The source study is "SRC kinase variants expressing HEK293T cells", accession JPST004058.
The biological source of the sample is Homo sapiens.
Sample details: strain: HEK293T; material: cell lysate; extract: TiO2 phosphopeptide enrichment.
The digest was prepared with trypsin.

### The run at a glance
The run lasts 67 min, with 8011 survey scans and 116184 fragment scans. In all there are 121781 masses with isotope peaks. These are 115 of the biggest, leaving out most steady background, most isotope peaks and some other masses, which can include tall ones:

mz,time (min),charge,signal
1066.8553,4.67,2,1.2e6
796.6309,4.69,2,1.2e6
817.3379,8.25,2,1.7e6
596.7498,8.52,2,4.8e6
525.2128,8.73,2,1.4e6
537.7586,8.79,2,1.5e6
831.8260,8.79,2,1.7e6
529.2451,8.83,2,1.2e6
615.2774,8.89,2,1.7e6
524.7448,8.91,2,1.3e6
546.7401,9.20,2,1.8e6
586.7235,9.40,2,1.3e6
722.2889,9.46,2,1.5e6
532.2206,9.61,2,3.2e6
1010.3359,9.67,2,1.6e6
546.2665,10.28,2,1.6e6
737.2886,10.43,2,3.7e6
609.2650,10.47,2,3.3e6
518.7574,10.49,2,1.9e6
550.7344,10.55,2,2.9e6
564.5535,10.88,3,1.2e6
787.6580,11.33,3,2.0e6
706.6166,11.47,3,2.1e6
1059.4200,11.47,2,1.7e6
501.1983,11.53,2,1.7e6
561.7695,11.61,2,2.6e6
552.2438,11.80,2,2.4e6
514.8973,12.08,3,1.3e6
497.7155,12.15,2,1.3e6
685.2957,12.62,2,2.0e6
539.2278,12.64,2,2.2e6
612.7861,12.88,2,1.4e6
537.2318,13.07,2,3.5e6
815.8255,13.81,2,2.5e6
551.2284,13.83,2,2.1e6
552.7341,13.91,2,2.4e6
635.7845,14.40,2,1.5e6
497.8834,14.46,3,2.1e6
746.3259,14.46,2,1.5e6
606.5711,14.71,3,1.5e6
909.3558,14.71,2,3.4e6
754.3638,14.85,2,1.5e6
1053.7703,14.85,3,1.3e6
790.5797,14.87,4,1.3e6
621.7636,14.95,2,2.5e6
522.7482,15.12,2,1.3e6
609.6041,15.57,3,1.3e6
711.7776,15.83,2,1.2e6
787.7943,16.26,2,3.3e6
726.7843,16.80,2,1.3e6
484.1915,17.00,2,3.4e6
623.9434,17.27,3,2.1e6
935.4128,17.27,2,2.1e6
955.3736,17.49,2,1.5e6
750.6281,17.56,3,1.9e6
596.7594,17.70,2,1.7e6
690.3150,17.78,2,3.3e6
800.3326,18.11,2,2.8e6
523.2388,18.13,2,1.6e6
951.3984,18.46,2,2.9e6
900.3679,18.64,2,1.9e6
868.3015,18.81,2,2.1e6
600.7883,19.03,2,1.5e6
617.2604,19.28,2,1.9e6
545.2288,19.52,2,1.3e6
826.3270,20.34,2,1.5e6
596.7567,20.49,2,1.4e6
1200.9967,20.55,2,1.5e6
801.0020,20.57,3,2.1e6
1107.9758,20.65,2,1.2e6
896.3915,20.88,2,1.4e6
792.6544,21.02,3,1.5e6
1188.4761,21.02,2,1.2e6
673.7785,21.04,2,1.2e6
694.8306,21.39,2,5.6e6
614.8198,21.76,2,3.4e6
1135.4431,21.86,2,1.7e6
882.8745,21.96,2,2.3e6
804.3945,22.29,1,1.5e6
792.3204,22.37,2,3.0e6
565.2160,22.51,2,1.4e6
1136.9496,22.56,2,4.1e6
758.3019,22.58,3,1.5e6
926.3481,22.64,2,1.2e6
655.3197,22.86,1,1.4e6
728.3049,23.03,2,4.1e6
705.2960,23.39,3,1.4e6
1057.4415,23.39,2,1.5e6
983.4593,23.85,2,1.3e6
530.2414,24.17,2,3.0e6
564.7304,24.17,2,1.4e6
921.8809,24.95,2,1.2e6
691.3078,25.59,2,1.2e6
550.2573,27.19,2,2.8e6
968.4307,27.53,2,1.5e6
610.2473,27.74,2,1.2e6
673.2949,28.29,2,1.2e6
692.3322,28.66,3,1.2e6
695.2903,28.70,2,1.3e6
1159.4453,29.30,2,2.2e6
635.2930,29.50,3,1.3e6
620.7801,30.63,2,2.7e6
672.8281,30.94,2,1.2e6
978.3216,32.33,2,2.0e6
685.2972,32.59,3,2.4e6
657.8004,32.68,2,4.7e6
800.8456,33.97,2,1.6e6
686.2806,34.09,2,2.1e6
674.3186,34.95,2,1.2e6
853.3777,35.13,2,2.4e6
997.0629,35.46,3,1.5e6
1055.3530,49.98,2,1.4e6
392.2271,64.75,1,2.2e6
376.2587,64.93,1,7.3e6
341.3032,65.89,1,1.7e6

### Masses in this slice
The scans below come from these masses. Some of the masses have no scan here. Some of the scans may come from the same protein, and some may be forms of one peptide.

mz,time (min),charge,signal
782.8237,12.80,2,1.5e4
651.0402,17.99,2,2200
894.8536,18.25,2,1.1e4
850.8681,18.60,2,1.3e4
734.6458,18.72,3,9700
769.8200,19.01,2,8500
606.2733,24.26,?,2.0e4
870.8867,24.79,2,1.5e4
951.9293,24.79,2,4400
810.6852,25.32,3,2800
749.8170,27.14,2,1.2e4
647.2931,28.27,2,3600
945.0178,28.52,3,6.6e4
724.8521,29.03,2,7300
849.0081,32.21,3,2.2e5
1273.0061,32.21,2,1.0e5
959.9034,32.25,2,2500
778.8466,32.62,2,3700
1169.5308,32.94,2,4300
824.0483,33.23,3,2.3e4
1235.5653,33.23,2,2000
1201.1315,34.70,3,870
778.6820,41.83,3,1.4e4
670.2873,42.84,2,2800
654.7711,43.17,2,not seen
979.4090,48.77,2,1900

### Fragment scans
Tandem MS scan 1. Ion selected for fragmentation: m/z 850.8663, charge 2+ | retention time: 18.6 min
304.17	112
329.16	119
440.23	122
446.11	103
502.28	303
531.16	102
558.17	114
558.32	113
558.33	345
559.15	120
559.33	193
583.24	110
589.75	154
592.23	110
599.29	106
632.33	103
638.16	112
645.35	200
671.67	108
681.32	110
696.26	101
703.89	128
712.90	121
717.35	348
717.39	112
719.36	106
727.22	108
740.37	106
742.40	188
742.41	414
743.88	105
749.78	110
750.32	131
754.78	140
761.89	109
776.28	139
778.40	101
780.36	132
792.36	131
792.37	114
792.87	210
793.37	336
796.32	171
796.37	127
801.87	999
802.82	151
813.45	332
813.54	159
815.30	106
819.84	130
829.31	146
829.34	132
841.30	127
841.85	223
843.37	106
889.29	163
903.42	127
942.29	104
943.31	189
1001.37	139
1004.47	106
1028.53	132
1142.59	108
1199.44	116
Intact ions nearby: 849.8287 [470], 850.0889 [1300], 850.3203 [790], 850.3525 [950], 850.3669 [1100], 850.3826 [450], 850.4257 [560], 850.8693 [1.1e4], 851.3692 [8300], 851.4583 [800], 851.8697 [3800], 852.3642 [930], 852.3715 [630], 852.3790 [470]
Likeliest peptide: NSY[Phospho]NNSQAPSPGLGSK (moderate); alternatively NS[Phospho]YNNSQAPSPGLGSK (very low)
Too few site-determining ions to place the modification firmly.
Protein: AF4/FMR2 family member 4 (AFF4, Q9UHB7)
Annotation (first sequence): 558.32 y6 | 645.35 y7 | 742.41 y8 | 813.45 y9 | 1028.53 y11 | 1142.59 y12 | 750.32 y14^2+ | 559.15 b4 | 942.29 b8-NH3 | 801.87 p-H3PO4^2+ | 841.85 p-H2O^2+

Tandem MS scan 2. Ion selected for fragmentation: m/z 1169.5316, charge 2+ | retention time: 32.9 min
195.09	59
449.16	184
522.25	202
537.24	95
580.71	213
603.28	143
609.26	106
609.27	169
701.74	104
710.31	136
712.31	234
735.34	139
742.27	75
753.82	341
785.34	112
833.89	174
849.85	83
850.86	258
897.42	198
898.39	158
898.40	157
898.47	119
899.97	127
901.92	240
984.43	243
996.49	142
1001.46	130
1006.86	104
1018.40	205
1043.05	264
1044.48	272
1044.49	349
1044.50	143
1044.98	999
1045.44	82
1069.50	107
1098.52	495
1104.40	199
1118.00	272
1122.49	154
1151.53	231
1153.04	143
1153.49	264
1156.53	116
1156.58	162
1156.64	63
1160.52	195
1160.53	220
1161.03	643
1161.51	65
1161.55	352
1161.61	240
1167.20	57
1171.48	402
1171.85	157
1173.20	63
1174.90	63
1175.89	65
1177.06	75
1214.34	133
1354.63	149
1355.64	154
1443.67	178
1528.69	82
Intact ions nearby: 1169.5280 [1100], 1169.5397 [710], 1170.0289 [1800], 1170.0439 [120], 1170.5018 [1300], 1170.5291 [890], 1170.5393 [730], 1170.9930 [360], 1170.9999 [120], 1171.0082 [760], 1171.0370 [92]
Likeliest peptide: YSPTSPTYSPTSPVYTPTS[Phospho]PK (moderate); alternatively YSPTSPTYSPTSPVYTPT[Phospho]SPK (very low)
Too few site-determining ions to place the modification firmly.
Protein: DNA-directed RNA polymerase II subunit RPB1 (POLR2A, P24928)
Annotation (first sequence): 609.26 y5 | 710.31 y6 | 1069.50 y9 | 1156.53 y10 | 1354.63 y12 | 901.92 y16^2+ | 1044.49 y19^2+ | 984.43 b9 | 1160.53 p-H2O^2+ | 1161.03 p-NH3^2+

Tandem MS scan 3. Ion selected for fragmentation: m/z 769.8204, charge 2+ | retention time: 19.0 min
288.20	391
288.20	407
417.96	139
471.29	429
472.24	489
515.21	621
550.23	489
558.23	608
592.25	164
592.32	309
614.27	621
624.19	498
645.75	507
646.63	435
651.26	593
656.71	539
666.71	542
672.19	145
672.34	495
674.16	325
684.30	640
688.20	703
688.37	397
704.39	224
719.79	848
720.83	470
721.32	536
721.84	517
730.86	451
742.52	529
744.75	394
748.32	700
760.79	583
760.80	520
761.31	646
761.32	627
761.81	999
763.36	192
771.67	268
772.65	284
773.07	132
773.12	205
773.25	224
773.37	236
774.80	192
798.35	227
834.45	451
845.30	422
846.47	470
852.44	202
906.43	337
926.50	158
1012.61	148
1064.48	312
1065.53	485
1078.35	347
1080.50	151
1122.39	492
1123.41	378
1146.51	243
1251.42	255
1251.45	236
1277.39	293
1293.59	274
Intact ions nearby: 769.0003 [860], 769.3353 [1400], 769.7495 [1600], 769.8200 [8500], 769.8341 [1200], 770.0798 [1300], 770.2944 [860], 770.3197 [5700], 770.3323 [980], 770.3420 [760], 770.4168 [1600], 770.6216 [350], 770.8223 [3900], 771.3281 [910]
Likeliest peptide: TNY[Phospho]NDRYDEIR (moderate); alternatively TNYNDRY[Phospho]DEIR (very low)
Too few site-determining ions to place the modification firmly.
Protein: Large ribosomal subunit protein eL8 (RPL7A, P62424)
Annotation (first sequence): 288.20 y2 | 1080.50 y8 | 688.20 b5 | 1122.39 b8 | 1251.42 b9 | 720.83 p-H3PO4^2+ | 760.80 p-H2O^2+ | 761.31 p-NH3^2+ | 761.81 p-NH3^2+ iso1

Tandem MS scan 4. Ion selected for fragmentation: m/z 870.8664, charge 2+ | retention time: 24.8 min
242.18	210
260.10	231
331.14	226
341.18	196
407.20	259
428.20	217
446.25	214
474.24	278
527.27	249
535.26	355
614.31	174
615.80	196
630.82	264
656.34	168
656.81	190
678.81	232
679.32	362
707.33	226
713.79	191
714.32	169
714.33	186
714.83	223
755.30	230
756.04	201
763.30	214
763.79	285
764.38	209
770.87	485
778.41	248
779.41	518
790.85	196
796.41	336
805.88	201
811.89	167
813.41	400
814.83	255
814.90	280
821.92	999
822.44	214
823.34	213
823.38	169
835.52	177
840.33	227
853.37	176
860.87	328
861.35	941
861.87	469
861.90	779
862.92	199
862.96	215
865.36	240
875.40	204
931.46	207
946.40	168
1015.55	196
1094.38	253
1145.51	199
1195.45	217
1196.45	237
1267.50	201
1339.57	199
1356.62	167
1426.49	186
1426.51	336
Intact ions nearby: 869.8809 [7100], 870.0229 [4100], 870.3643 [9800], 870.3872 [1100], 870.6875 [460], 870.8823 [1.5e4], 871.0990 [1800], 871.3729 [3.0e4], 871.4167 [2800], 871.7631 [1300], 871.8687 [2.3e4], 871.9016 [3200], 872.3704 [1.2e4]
Likeliest peptide: ITVC[Carbamidomethyl]ATNDS[Phospho]YQMTR as its M+1 isotope (low); alternatively ITVC[Carbamidomethyl]ATNDSY[Phospho]QMTR as its M+1 isotope (very low)
Too few site-determining ions to place the modification firmly.
Protein: RNA polymerase II elongation factor ELL2 (ELL2, O00472), if the peptide is right
Annotation (first sequence): 407.20 y3 | 535.26 y4 | 1094.38 y8 | 1195.45 y9 | 1426.51 y11 | 763.30 y12^2+ | 474.24 b4 | 875.40 b8 | 714.32 y12-H3PO4^2+ | 527.27 b5-H2O | 861.35 p-H2O^2+ | 331.14 internal VC[Carbamidomethyl]A | 1196.45 y9 iso1

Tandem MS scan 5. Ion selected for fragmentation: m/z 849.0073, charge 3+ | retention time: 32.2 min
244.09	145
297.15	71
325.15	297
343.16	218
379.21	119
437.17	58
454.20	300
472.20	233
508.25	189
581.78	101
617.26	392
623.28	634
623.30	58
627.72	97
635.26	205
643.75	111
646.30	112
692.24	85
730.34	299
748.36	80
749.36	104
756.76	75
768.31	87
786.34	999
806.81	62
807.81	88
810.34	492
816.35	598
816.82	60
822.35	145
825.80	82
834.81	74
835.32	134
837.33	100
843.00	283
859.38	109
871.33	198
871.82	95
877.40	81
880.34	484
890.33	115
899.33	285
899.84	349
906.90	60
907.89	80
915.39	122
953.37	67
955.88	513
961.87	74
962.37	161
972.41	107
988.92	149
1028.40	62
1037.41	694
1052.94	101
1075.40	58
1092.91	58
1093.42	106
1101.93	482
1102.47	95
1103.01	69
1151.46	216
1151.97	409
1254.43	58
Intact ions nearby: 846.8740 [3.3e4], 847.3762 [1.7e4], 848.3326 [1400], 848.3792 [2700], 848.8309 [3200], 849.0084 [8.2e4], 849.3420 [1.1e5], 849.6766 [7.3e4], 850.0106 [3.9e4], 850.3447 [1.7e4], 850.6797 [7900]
Likeliest peptide: ENVEYIEREES[Phospho]DGEYDEFGR (very high)
Protein: Zinc finger Ran-binding domain-containing protein 2 (ZRANB2, O95218)
Annotation: 379.21 y3 | 508.25 y4 | 623.28 y5 | 786.34 y6 | 915.39 y7 | 972.41 y8 | 1254.43 y10 | 627.72 y10^2+ | 692.24 y11^2+ | 756.76 y12^2+ | 834.81 y13^2+ | 899.33 y14^2+ | 955.88 y15^2+ | 1037.41 y16^2+ | 1101.93 y17^2+ | 1151.46 y18^2+ | 244.09 b2 | 343.16 b3 | 472.20 b4 | 635.26 b5 | 748.36 b6 | 877.40 b7 | 581.78 b9^2+ | 646.30 b10^2+ | 880.34 b14^2+ | 961.87 b15^2+ | 825.80 y13-H2O^2+ | 890.33 y14-H2O^2+ | 906.90 y15-H3PO4^2+ | 1028.40 y16-H2O^2+ | 1052.94 y17-H3PO4^2+ | 1092.91 y17-H2O^2+ | 1093.42 y17-NH3^2+ | 1102.47 y18-H3PO4^2+ | 325.15 b3-H2O | 454.20 b4-H2O | 617.26 b5-H2O | 730.34 b6-H2O | 859.38 b7-H2O | 806.81 b13-H2O^2+ | 871.33 b14-H2O^2+ | 871.82 b14-NH3^2+ | 953.37 b15-NH3^2+ | 1075.40 b17-NH3^2+ | 816.35 p-H3PO4^3+ | 843.00 p-H2O^3+ | 835.32 y13^2+ iso1 | 899.84 y14^2+ iso1 | 962.37 b15^2+ iso1 | 1151.97 y18^2+ iso1

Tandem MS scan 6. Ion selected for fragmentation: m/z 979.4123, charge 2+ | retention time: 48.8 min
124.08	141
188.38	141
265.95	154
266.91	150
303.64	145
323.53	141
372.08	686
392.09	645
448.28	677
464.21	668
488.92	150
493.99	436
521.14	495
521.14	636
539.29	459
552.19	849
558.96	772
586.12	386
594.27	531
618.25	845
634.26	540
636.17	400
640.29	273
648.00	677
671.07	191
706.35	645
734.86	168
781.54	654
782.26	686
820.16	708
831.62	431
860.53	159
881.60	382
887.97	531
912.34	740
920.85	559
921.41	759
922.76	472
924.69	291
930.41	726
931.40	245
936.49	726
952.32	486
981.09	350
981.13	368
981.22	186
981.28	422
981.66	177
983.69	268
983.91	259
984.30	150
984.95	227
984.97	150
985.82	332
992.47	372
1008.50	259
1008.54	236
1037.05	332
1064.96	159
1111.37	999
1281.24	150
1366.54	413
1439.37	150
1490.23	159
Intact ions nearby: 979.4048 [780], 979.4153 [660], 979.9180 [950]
Likeliest peptide: HS[Phospho]SEDSDITSLIEAMDK (moderate); alternatively HSS[Phospho]EDSDITSLIEAMDK (very low)
Too few site-determining ions to place the modification firmly.
Protein: Transmembrane protein 131 (TMEM131, Q92545)
Annotation (first sequence): 464.21 y4 | 706.35 y6 | 392.09 b3 | 521.14 b4 | 636.17 b5 | 930.41 p-H3PO4^2+

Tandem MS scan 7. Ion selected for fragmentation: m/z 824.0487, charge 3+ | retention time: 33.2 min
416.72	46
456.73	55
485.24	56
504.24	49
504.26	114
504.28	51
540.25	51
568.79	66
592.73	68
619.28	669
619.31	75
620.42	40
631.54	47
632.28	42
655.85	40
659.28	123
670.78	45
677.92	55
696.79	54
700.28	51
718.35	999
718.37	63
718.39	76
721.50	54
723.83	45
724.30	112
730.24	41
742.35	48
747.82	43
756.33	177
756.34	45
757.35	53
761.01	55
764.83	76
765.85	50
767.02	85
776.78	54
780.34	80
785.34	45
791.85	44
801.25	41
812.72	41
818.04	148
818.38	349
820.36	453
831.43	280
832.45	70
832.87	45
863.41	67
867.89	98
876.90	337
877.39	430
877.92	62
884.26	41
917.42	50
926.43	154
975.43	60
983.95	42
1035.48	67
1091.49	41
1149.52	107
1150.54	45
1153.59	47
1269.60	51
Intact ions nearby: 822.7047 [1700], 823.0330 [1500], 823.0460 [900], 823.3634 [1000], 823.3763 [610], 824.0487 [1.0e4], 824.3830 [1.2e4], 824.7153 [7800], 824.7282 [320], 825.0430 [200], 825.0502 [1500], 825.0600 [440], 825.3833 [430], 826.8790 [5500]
Likeliest peptide: TATQTGHTLLEDY[Phospho]QIVDNSQR (high)
Protein: Spartin (SPART, Q8N0X7)
Annotation: 504.26 y4 | 619.28 y5 | 718.35 y6 | 831.43 y7 | 659.28 y10^2+ | 780.34 y12^2+ | 1149.52 y19^2+ | 1153.59 b11 | 756.33 b13^2+ | 820.36 b14^2+ | 876.90 b15^2+ | 926.43 b16^2+ | 983.95 b17^2+ | 485.24 b5-H2O | 568.79 b11-NH3^2+ | 747.82 b13-NH3^2+ | 867.89 b15-H2O^2+ | 917.42 b16-H2O^2+ | 975.43 b17-NH3^2+ | 818.04 p-H2O^3+ | 818.38 p-NH3^3+

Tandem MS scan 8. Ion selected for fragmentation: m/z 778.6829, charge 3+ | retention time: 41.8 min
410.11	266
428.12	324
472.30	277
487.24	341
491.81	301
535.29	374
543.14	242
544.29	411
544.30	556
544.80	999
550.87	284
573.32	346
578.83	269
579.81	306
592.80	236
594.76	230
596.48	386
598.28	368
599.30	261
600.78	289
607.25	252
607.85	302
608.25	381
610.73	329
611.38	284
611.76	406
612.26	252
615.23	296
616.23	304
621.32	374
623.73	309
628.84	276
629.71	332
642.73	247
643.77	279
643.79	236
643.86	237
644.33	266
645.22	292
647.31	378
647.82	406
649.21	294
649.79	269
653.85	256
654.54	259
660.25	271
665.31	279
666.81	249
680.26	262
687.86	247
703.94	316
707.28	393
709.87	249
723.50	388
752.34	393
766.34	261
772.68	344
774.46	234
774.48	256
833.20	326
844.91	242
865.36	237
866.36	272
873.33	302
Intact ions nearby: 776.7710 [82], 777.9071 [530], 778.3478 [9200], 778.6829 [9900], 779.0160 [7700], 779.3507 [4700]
Likeliest peptide: EKPSY[Phospho]DTETDPSEGLMNVLK as its M+1 isotope (very low)
Protein: Calcyclin-binding protein (CACYBP, Q9HB71), if the peptide is right
Annotation: 774.46 y7 | 544.29 y10^2+ | 623.73 b10^2+ | 535.29 y10-H2O^2+ | 592.80 y11-H2O^2+ | 772.68 p-NH3^3+ | 544.80 y10^2+ iso1

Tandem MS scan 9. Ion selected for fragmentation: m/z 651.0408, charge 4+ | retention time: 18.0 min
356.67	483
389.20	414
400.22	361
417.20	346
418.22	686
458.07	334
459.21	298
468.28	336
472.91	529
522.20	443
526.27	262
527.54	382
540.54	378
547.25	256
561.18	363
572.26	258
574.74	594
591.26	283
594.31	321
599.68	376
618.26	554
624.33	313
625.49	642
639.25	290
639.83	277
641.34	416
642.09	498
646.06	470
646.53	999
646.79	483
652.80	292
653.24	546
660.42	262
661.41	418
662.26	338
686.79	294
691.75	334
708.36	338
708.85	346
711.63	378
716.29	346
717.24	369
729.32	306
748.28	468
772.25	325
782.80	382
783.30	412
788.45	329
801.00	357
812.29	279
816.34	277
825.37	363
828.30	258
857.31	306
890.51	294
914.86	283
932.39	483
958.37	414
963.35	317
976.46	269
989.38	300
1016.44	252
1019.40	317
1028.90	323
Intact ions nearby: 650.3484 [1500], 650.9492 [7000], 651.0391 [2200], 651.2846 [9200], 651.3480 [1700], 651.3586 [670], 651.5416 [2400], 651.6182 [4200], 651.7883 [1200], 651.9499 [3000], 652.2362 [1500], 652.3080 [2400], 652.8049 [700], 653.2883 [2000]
Likeliest peptide: LSSEHY[Phospho]SSQSHGNSMTELKPSSK (moderate); alternatively LSSEHYS[Phospho]SQSHGNSMTELKPSSK (very low)
Too few site-determining ions to place the modification firmly.
Protein: AF4/FMR2 family member 4 (AFF4, Q9UHB7), if the peptide is right
Annotation (first sequence): 418.22 y4 | 788.45 y7 | 639.83 y12^2+ | 708.36 y13^2+ | 801.00 y21^3+ | 417.20 b4 | 662.26 b11^2+ | 400.22 y4-H2O | 653.24 b11-H2O^2+ | 782.80 b14-NH3^2+ | 963.35 b17-NH3^2+ | 1019.40 b18-H2O^2+ | 646.53 p-H2O^4+ | 646.79 p-NH3^4+ | 468.28 internal ELKP | 783.30 b14-NH3^2+ iso1

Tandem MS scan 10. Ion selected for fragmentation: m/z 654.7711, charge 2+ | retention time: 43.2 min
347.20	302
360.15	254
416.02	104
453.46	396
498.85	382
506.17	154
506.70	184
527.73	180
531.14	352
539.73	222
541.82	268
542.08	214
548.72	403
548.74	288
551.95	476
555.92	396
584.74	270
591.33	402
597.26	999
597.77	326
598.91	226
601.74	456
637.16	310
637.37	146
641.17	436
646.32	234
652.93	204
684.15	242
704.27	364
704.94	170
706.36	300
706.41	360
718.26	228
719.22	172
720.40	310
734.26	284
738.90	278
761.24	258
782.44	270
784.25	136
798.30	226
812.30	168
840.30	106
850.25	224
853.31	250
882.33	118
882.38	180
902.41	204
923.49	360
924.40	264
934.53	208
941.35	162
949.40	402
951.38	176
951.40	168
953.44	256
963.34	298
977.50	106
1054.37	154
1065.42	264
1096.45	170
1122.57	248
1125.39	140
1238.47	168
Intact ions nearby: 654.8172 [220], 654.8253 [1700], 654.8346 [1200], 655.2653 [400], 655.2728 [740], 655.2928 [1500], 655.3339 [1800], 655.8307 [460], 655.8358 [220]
Likeliest peptide: DPFY[Phospho]DMLATR (very high)
Protein: Cytohesin-3 (CYTH3, O43739)
Annotation: 347.20 y3 | 591.33 y5 | 706.36 y6 | 949.40 y7 | 1096.45 y8 | 548.72 y8^2+ | 597.26 y9^2+ | 360.15 b3 | 539.73 y8-H2O^2+

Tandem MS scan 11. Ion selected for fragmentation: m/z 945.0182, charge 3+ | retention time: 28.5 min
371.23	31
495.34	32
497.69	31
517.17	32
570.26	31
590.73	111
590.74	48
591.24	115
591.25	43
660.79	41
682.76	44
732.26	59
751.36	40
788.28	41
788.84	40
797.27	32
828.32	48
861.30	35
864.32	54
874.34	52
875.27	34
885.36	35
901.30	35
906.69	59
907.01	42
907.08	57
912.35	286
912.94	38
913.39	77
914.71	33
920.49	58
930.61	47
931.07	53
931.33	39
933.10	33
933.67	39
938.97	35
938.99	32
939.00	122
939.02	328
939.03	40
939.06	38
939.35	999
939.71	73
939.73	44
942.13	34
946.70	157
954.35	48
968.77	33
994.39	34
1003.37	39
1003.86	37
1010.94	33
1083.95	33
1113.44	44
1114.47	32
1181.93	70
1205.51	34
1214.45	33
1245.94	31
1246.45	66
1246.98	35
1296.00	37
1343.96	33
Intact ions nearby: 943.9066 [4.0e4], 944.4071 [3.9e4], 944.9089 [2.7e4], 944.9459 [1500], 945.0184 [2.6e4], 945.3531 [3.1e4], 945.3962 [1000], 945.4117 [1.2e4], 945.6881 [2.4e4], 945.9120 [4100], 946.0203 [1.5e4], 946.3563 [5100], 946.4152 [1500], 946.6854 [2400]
Likeliest peptide: ENVEY[Phospho]IEREES[Phospho]DGEY[Phospho]DEFGRK (low)
Protein: Zinc finger Ran-binding domain-containing protein 2 (ZRANB2, O95218), if the peptide is right
Annotation: 994.39 y7 | 590.74 y9^2+ | 1003.37 y15^2+ | 1245.94 y18^2+ | 828.32 b6 | 1343.96 b20^2+ | 682.76 y11-H3PO4^2+ | 912.35 p-H3PO4^3+ | 939.02 p-H2O^3+ | 939.35 p-NH3^3+ | 1246.45 y18^2+ iso1

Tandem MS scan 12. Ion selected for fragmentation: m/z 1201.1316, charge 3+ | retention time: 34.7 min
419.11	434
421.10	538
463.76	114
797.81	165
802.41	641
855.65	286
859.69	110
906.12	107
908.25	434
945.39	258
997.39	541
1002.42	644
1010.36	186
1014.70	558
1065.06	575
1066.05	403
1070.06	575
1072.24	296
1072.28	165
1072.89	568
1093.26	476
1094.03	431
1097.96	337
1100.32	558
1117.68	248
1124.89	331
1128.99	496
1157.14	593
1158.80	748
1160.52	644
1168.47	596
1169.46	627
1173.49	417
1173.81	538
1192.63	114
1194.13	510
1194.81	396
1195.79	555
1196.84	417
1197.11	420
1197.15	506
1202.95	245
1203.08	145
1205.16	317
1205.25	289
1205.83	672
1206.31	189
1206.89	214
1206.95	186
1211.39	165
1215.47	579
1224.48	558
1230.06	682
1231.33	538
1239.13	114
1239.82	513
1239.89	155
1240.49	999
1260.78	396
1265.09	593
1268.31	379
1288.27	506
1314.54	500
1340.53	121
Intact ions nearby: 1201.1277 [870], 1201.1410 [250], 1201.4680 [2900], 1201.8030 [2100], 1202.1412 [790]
Likeliest peptide: no reliable match

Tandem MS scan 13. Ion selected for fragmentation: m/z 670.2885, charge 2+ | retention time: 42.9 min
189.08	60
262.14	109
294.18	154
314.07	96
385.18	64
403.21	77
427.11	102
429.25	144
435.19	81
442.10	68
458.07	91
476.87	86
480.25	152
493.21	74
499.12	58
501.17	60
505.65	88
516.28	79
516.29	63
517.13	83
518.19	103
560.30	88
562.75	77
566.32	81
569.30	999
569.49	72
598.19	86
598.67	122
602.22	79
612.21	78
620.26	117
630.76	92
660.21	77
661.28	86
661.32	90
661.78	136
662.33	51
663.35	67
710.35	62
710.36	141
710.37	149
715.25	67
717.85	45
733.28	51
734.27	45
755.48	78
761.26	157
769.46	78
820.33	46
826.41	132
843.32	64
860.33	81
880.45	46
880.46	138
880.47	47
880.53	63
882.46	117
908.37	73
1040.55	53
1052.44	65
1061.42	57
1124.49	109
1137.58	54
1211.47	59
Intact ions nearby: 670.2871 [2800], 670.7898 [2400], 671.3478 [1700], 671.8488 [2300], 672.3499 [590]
Likeliest peptide: TDY[Phospho]GLMVFADK (very high)
Protein: General transcription and DNA repair factor IIH helicase subunit XPD (ERCC2, P18074)
Annotation: 262.14 y2 | 480.25 y4 | 710.35 y6 | 880.46 y8 | 517.13 b4 | 761.26 b6 | 860.33 b7 | 442.10 b3-H2O | 499.12 b4-H2O | 612.21 b5-H2O | 189.08 a2 | 661.28 p-H2O^2+ | 661.78 p-NH3^2+

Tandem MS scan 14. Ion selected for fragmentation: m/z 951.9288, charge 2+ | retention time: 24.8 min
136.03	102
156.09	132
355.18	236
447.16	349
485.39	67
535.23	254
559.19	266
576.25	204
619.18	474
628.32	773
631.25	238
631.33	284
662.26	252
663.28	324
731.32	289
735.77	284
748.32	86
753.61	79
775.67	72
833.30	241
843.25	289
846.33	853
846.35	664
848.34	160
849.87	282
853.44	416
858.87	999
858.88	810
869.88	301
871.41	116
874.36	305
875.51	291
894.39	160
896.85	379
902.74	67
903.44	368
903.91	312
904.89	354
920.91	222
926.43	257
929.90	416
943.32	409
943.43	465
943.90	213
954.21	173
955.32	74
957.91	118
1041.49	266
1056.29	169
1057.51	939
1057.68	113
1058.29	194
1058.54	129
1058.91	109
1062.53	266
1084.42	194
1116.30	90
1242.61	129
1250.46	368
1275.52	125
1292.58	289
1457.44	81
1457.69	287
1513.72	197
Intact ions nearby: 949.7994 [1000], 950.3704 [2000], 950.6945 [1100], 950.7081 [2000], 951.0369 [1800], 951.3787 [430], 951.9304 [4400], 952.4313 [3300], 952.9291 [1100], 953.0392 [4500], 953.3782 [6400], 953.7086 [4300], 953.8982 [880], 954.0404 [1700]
Likeliest peptide: VSPASSVDSNIPSSQGY[Phospho]K (high)
Protein: AF4/FMR2 family member 4 (AFF4, Q9UHB7)
Annotation: 447.16 y3 | 662.26 y5 | 846.33 y7 | 1275.52 y11 | 731.32 y13^2+ | 858.88 y16^2+ | 628.32 b7 | 1057.51 b11 | 1513.72 b16 | 849.87 y16-H2O^2+ | 926.43 b10-H2O | 943.43 p-NH3^2+

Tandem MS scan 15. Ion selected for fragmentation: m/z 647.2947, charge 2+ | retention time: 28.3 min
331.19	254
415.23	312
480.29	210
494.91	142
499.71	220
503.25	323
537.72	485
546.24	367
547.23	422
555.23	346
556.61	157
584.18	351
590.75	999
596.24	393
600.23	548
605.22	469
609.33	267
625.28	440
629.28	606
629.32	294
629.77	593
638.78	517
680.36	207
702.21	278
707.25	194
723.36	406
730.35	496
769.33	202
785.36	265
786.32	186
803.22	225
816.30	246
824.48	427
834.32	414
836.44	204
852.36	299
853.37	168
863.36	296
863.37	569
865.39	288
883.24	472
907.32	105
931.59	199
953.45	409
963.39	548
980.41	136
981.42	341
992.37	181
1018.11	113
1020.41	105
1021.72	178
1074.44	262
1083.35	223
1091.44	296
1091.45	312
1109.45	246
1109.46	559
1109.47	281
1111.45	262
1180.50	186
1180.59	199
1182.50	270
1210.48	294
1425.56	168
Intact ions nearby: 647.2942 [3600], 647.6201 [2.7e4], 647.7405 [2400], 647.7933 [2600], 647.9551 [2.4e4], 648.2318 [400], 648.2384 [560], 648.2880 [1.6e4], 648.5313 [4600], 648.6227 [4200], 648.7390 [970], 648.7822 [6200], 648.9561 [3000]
Likeliest peptide: LAEQY[Phospho]ESFVK (very high)
Protein: Akirin-1 (AKIRIN1, Q9H9L7)
Annotation: 609.33 y5 | 852.36 y6 | 980.41 y7 | 1109.46 y8 | 555.23 y8^2+ | 1180.50 y9 | 590.75 y9^2+ | 963.39 y7-NH3 | 1091.44 y8-H2O | 638.78 p-NH3^2+

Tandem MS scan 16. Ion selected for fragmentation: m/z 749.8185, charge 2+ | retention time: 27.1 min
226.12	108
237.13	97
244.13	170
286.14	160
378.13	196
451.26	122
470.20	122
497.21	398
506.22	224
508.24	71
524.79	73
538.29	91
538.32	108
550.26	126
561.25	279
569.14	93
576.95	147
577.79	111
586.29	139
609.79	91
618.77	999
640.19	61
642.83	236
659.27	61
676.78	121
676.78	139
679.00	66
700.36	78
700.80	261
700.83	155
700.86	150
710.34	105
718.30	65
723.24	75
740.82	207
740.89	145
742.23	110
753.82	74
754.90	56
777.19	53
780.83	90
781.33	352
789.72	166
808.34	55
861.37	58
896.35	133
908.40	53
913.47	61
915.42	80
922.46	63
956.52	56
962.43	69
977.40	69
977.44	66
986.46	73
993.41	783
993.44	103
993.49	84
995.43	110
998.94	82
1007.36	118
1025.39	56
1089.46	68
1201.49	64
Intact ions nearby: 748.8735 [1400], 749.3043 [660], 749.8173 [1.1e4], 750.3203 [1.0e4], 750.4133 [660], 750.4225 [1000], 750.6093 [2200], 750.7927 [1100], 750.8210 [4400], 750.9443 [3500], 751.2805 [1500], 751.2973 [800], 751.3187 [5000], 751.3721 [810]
Likeliest peptide: FDDKPDY[Phospho]SYLR (high); alternatively FDDKPDYSY[Phospho]LR (very low)
Too few site-determining ions to place the modification firmly.
Protein: Casein kinase I isoform epsilon (CSNK1E, P49674) (or a close relative)
Annotation (first sequence): 451.26 y3 | 538.29 y4 | 781.33 y5 | 896.35 y6 | 993.41 y7 | 497.21 y7^2+ | 561.25 y8^2+ | 618.77 y9^2+ | 378.13 b3 | 506.22 b4 | 718.30 b6 | 700.83 p-H3PO4^2+ | 740.82 p-H2O^2+

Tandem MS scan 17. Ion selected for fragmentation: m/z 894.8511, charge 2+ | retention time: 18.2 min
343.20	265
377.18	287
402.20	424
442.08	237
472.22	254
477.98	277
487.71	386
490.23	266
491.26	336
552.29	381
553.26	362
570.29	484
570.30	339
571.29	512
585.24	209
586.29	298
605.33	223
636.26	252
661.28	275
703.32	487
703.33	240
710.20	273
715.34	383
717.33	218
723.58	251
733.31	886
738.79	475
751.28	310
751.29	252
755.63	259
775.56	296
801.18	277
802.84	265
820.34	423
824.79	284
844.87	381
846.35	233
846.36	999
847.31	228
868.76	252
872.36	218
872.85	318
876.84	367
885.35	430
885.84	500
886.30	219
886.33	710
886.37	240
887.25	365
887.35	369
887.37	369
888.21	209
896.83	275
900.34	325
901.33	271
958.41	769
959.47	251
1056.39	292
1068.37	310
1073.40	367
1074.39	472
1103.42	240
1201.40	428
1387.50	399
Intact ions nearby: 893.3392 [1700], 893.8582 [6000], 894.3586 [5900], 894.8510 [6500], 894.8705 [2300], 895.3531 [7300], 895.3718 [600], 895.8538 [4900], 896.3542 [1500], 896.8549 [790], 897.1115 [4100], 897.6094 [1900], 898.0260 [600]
Likeliest peptide: no peptide assigned

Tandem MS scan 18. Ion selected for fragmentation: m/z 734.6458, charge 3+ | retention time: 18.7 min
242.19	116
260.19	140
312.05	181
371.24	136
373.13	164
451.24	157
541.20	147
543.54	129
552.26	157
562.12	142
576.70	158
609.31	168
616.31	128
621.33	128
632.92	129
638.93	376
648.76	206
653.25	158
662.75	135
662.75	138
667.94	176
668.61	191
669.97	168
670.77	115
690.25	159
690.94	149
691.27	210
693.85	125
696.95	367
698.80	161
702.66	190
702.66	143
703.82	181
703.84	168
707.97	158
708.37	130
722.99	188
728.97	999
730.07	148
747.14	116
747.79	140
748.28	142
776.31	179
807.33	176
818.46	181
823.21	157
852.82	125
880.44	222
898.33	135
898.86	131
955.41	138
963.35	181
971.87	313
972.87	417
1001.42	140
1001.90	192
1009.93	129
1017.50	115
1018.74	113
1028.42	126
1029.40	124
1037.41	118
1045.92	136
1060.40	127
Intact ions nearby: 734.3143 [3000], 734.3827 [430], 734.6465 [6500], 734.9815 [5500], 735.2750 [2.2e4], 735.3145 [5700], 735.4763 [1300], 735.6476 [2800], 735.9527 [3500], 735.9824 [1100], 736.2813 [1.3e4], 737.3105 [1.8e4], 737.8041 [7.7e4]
Likeliest peptide: unidentified

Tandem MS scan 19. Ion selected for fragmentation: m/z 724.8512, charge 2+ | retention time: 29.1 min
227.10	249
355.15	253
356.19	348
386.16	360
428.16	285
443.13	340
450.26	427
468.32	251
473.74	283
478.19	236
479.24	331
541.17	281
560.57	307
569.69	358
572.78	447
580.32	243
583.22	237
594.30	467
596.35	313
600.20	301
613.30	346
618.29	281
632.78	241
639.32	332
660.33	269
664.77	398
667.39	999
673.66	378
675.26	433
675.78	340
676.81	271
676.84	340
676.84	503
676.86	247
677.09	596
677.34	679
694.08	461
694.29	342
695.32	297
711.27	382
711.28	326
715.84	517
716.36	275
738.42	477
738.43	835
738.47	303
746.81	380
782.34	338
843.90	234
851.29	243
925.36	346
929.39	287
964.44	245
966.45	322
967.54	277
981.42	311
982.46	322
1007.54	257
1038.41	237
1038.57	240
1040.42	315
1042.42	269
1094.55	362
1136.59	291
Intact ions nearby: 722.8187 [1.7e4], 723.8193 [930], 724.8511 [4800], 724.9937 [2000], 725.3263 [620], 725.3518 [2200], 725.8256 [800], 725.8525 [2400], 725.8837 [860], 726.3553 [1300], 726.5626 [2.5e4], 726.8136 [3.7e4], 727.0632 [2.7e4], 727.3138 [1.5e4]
Likeliest peptide: no reliable match

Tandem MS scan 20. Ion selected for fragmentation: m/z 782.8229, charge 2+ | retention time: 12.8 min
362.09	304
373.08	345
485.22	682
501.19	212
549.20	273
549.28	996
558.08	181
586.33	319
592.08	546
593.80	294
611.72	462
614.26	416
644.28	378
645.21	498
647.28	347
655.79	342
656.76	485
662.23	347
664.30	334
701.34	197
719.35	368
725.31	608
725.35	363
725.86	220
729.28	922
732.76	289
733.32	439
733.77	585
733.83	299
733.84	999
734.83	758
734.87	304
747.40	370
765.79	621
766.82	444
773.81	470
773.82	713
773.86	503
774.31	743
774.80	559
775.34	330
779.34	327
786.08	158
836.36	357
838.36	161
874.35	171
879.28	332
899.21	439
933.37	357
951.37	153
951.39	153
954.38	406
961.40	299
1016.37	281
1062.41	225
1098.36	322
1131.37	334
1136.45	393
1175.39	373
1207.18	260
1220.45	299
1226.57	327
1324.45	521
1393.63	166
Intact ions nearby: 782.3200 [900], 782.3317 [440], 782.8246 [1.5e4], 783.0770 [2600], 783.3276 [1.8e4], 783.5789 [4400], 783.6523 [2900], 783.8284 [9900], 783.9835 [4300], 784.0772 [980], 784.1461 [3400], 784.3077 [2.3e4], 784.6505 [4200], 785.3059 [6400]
Likeliest peptide: KIY[Phospho]EDGDDDMKR (very high)
Protein: Calcyclin-binding protein (CACYBP, Q9HB71)
Annotation: 549.28 y4 | 664.30 y5 | 779.34 y6 | 836.36 y7 | 951.39 y8 | 662.23 y10^2+ | 485.22 b3 | 614.26 b4 | 729.28 b5 | 1016.37 b8 | 1131.37 b9 | 647.28 y5-NH3 | 933.37 y8-H2O | 1062.41 y9-H2O | 733.83 p-H3PO4^2+ | 773.82 p-H2O^2+ | 774.31 p-NH3^2+

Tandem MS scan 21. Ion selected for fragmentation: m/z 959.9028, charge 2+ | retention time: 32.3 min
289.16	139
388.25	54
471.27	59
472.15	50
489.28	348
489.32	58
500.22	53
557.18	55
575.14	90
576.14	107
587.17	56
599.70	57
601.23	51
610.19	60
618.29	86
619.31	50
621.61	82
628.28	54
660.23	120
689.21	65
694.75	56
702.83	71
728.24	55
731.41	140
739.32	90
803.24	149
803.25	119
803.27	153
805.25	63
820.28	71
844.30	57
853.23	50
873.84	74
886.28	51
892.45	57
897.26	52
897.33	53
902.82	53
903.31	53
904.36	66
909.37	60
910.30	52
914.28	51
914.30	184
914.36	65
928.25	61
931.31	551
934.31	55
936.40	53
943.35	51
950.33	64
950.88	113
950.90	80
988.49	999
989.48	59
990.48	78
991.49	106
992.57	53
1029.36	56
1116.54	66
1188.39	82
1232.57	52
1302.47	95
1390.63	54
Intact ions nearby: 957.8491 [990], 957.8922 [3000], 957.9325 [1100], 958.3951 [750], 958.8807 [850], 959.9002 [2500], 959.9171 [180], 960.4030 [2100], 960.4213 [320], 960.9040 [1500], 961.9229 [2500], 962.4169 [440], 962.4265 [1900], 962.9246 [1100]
Likeliest peptide: TDDY[Phospho]LDQPC[Carbamidomethyl]LETVNR (very high)
Protein: Rab GDP dissociation inhibitor alpha (GDI1, P31150)
Annotation: 289.16 y2 | 489.28 y4 | 731.41 y6 | 988.49 y8 | 1116.54 y9 | 909.37 y14^2+ | 575.14 b4 | 803.25 b6 | 931.31 b7 | 1188.39 b9 | 471.27 y4-H2O | 914.28 b7-NH3 | 903.31 a7 | 950.90 p-H2O^2+ | 472.15 internal DY[Phospho]L | 500.22 internal PC[Carbamidomethyl]LE | 587.17 internal DDY[Phospho]L

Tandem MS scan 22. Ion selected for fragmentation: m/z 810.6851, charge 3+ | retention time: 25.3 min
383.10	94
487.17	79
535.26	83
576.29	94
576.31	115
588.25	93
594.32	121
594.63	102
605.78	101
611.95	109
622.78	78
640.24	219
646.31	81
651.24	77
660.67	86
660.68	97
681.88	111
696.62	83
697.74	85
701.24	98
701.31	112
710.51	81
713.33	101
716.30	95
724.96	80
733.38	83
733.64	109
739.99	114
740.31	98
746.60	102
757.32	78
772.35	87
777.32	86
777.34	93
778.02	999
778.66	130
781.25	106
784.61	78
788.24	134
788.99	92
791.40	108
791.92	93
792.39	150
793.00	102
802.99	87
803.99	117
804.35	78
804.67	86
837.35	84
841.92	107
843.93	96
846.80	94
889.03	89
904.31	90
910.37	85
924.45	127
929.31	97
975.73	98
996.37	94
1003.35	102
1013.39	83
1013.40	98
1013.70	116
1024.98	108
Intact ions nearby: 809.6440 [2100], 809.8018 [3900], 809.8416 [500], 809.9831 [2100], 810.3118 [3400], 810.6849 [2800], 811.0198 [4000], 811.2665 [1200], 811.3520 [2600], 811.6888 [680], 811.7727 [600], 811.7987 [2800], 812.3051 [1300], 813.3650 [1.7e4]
Likeliest peptide: SQSSDY[Phospho]TGHVHPGTYTNTLER (very low); alternatively S[Phospho]QSSDYTGHVHPGTYTNTLER (very low); alternatively SQS[Phospho]SDYTGHVHPGTYTNTLER (very low); alternatively SQSS[Phospho]DYTGHVHPGTYTNTLER (very low)
Too few site-determining ions to place the modification firmly.
Protein: SMC5-SMC6 complex localization factor protein 2 (SLF2, Q8IX21), if the peptide is right
Annotation (first sequence): 733.38 y6 | 576.29 y10^2+ | 791.40 y14^2+ | 841.92 y15^2+ | 640.24 b11^2+ | 487.17 b5-H2O | 778.02 p-H3PO4^3+ | 804.67 p-H2O^3+

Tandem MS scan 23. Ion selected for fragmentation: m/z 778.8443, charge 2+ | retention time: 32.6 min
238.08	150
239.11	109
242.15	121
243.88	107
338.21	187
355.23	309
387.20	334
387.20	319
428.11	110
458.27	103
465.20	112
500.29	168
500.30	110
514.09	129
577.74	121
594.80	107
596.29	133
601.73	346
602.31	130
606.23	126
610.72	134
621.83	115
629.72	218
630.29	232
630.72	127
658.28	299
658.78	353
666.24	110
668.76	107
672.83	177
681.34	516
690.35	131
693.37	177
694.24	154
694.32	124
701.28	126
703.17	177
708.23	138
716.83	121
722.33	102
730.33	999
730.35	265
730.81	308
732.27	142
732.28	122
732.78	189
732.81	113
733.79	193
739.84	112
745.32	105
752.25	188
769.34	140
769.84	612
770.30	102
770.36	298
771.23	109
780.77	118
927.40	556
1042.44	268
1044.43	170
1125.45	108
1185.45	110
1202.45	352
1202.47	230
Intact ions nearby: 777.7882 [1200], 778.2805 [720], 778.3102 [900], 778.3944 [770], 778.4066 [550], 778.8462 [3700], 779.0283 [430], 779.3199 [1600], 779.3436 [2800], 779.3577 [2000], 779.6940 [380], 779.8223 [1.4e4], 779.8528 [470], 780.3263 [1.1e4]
Likeliest peptide: QLIC[Carbamidomethyl]DPSY[Phospho]IPDR (high); alternatively QLIC[Carbamidomethyl]DPS[Phospho]YIPDR (very low)
Too few site-determining ions to place the modification firmly.
Protein: Rab GDP dissociation inhibitor alpha (GDI1, P31150)
Annotation (first sequence): 387.20 y3 | 500.29 y4 | 927.40 y7 | 1042.44 y8 | 1202.45 y9 | 601.73 y9^2+ | 658.28 y10^2+ | 242.15 b2 | 355.23 b3 | 630.29 b5 | 338.21 b3-NH3 | 769.84 p-H2O^2+ | 387.20 internal LIC[Carbamidomethyl] | 658.78 y10^2+ iso1

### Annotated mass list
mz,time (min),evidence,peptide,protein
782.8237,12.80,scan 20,KIY[Phospho]EDGDDDMKR,CACYBP
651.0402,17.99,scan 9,LSSEHY[Phospho]SSQSHGNSMTELKPSSK (uncertain),"AFF4, if the peptide is right"
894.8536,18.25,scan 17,unassigned,-
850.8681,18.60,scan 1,NSY[Phospho]NNSQAPSPGLGSK (site uncertain),AFF4
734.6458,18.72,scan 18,unassigned,-
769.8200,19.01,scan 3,TNY[Phospho]NDRYDEIR (site uncertain),RPL7A
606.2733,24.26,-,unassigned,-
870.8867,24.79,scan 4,ITVC[Carbamidomethyl]ATNDS[Phospho]YQMTR as its M+1 isotope (only a guess),"ELL2, if the peptide is right"
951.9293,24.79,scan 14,VSPASSVDSNIPSSQGY[Phospho]K,AFF4
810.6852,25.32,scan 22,SQSSDY[Phospho]TGHVHPGTYTNTLER (only a guess),"SLF2, if the peptide is right"
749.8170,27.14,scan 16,FDDKPDY[Phospho]SYLR (site uncertain),CSNK1E (or a close relative)
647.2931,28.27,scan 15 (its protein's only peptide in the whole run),LAEQY[Phospho]ESFVK,AKIRIN1 (rests on one peptide)
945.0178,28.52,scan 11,ENVEY[Phospho]IEREES[Phospho]DGEY[Phospho]DEFGRK (only a guess),"ZRANB2, if the peptide is right"
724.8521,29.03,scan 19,unassigned,-
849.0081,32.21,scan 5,ENVEYIEREES[Phospho]DGEYDEFGR,ZRANB2
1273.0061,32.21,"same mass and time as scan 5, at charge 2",ENVEYIEREES[Phospho]DGEYDEFGR,ZRANB2
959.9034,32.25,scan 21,TDDY[Phospho]LDQPC[Carbamidomethyl]LETVNR,GDI1
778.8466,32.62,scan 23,QLIC[Carbamidomethyl]DPSY[Phospho]IPDR (site uncertain),GDI1
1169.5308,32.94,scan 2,YSPTSPTYSPTSPVYTPTS[Phospho]PK (site uncertain),POLR2A
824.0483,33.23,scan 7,TATQTGHTLLEDY[Phospho]QIVDNSQR,SPART
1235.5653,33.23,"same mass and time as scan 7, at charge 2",TATQTGHTLLEDY[Phospho]QIVDNSQR,SPART
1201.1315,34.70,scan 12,unassigned,-
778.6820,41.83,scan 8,EKPSY[Phospho]DTETDPSEGLMNVLK as its M+1 isotope (only a guess),"CACYBP, if the peptide is right"
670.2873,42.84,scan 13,TDY[Phospho]GLMVFADK,ERCC2
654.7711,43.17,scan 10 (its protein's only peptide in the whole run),DPFY[Phospho]DMLATR,CYTH3 (rests on one peptide)
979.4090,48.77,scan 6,HS[Phospho]SEDSDITSLIEAMDK (site uncertain),TMEM131

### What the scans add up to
- Scans 1 and 14: 2 peptides of AF4/FMR2 family member 4 (AFF4, Q9UHB7). These scans cover residues 486-503 and 1034-1049 of its 1163 residues. Scan 9 may belong here too.
- Scans 21 and 23: 2 peptides of Rab GDP dissociation inhibitor alpha (GDI1, P31150). These scans cover residues 194-208 and 279-290 of its 447 residues.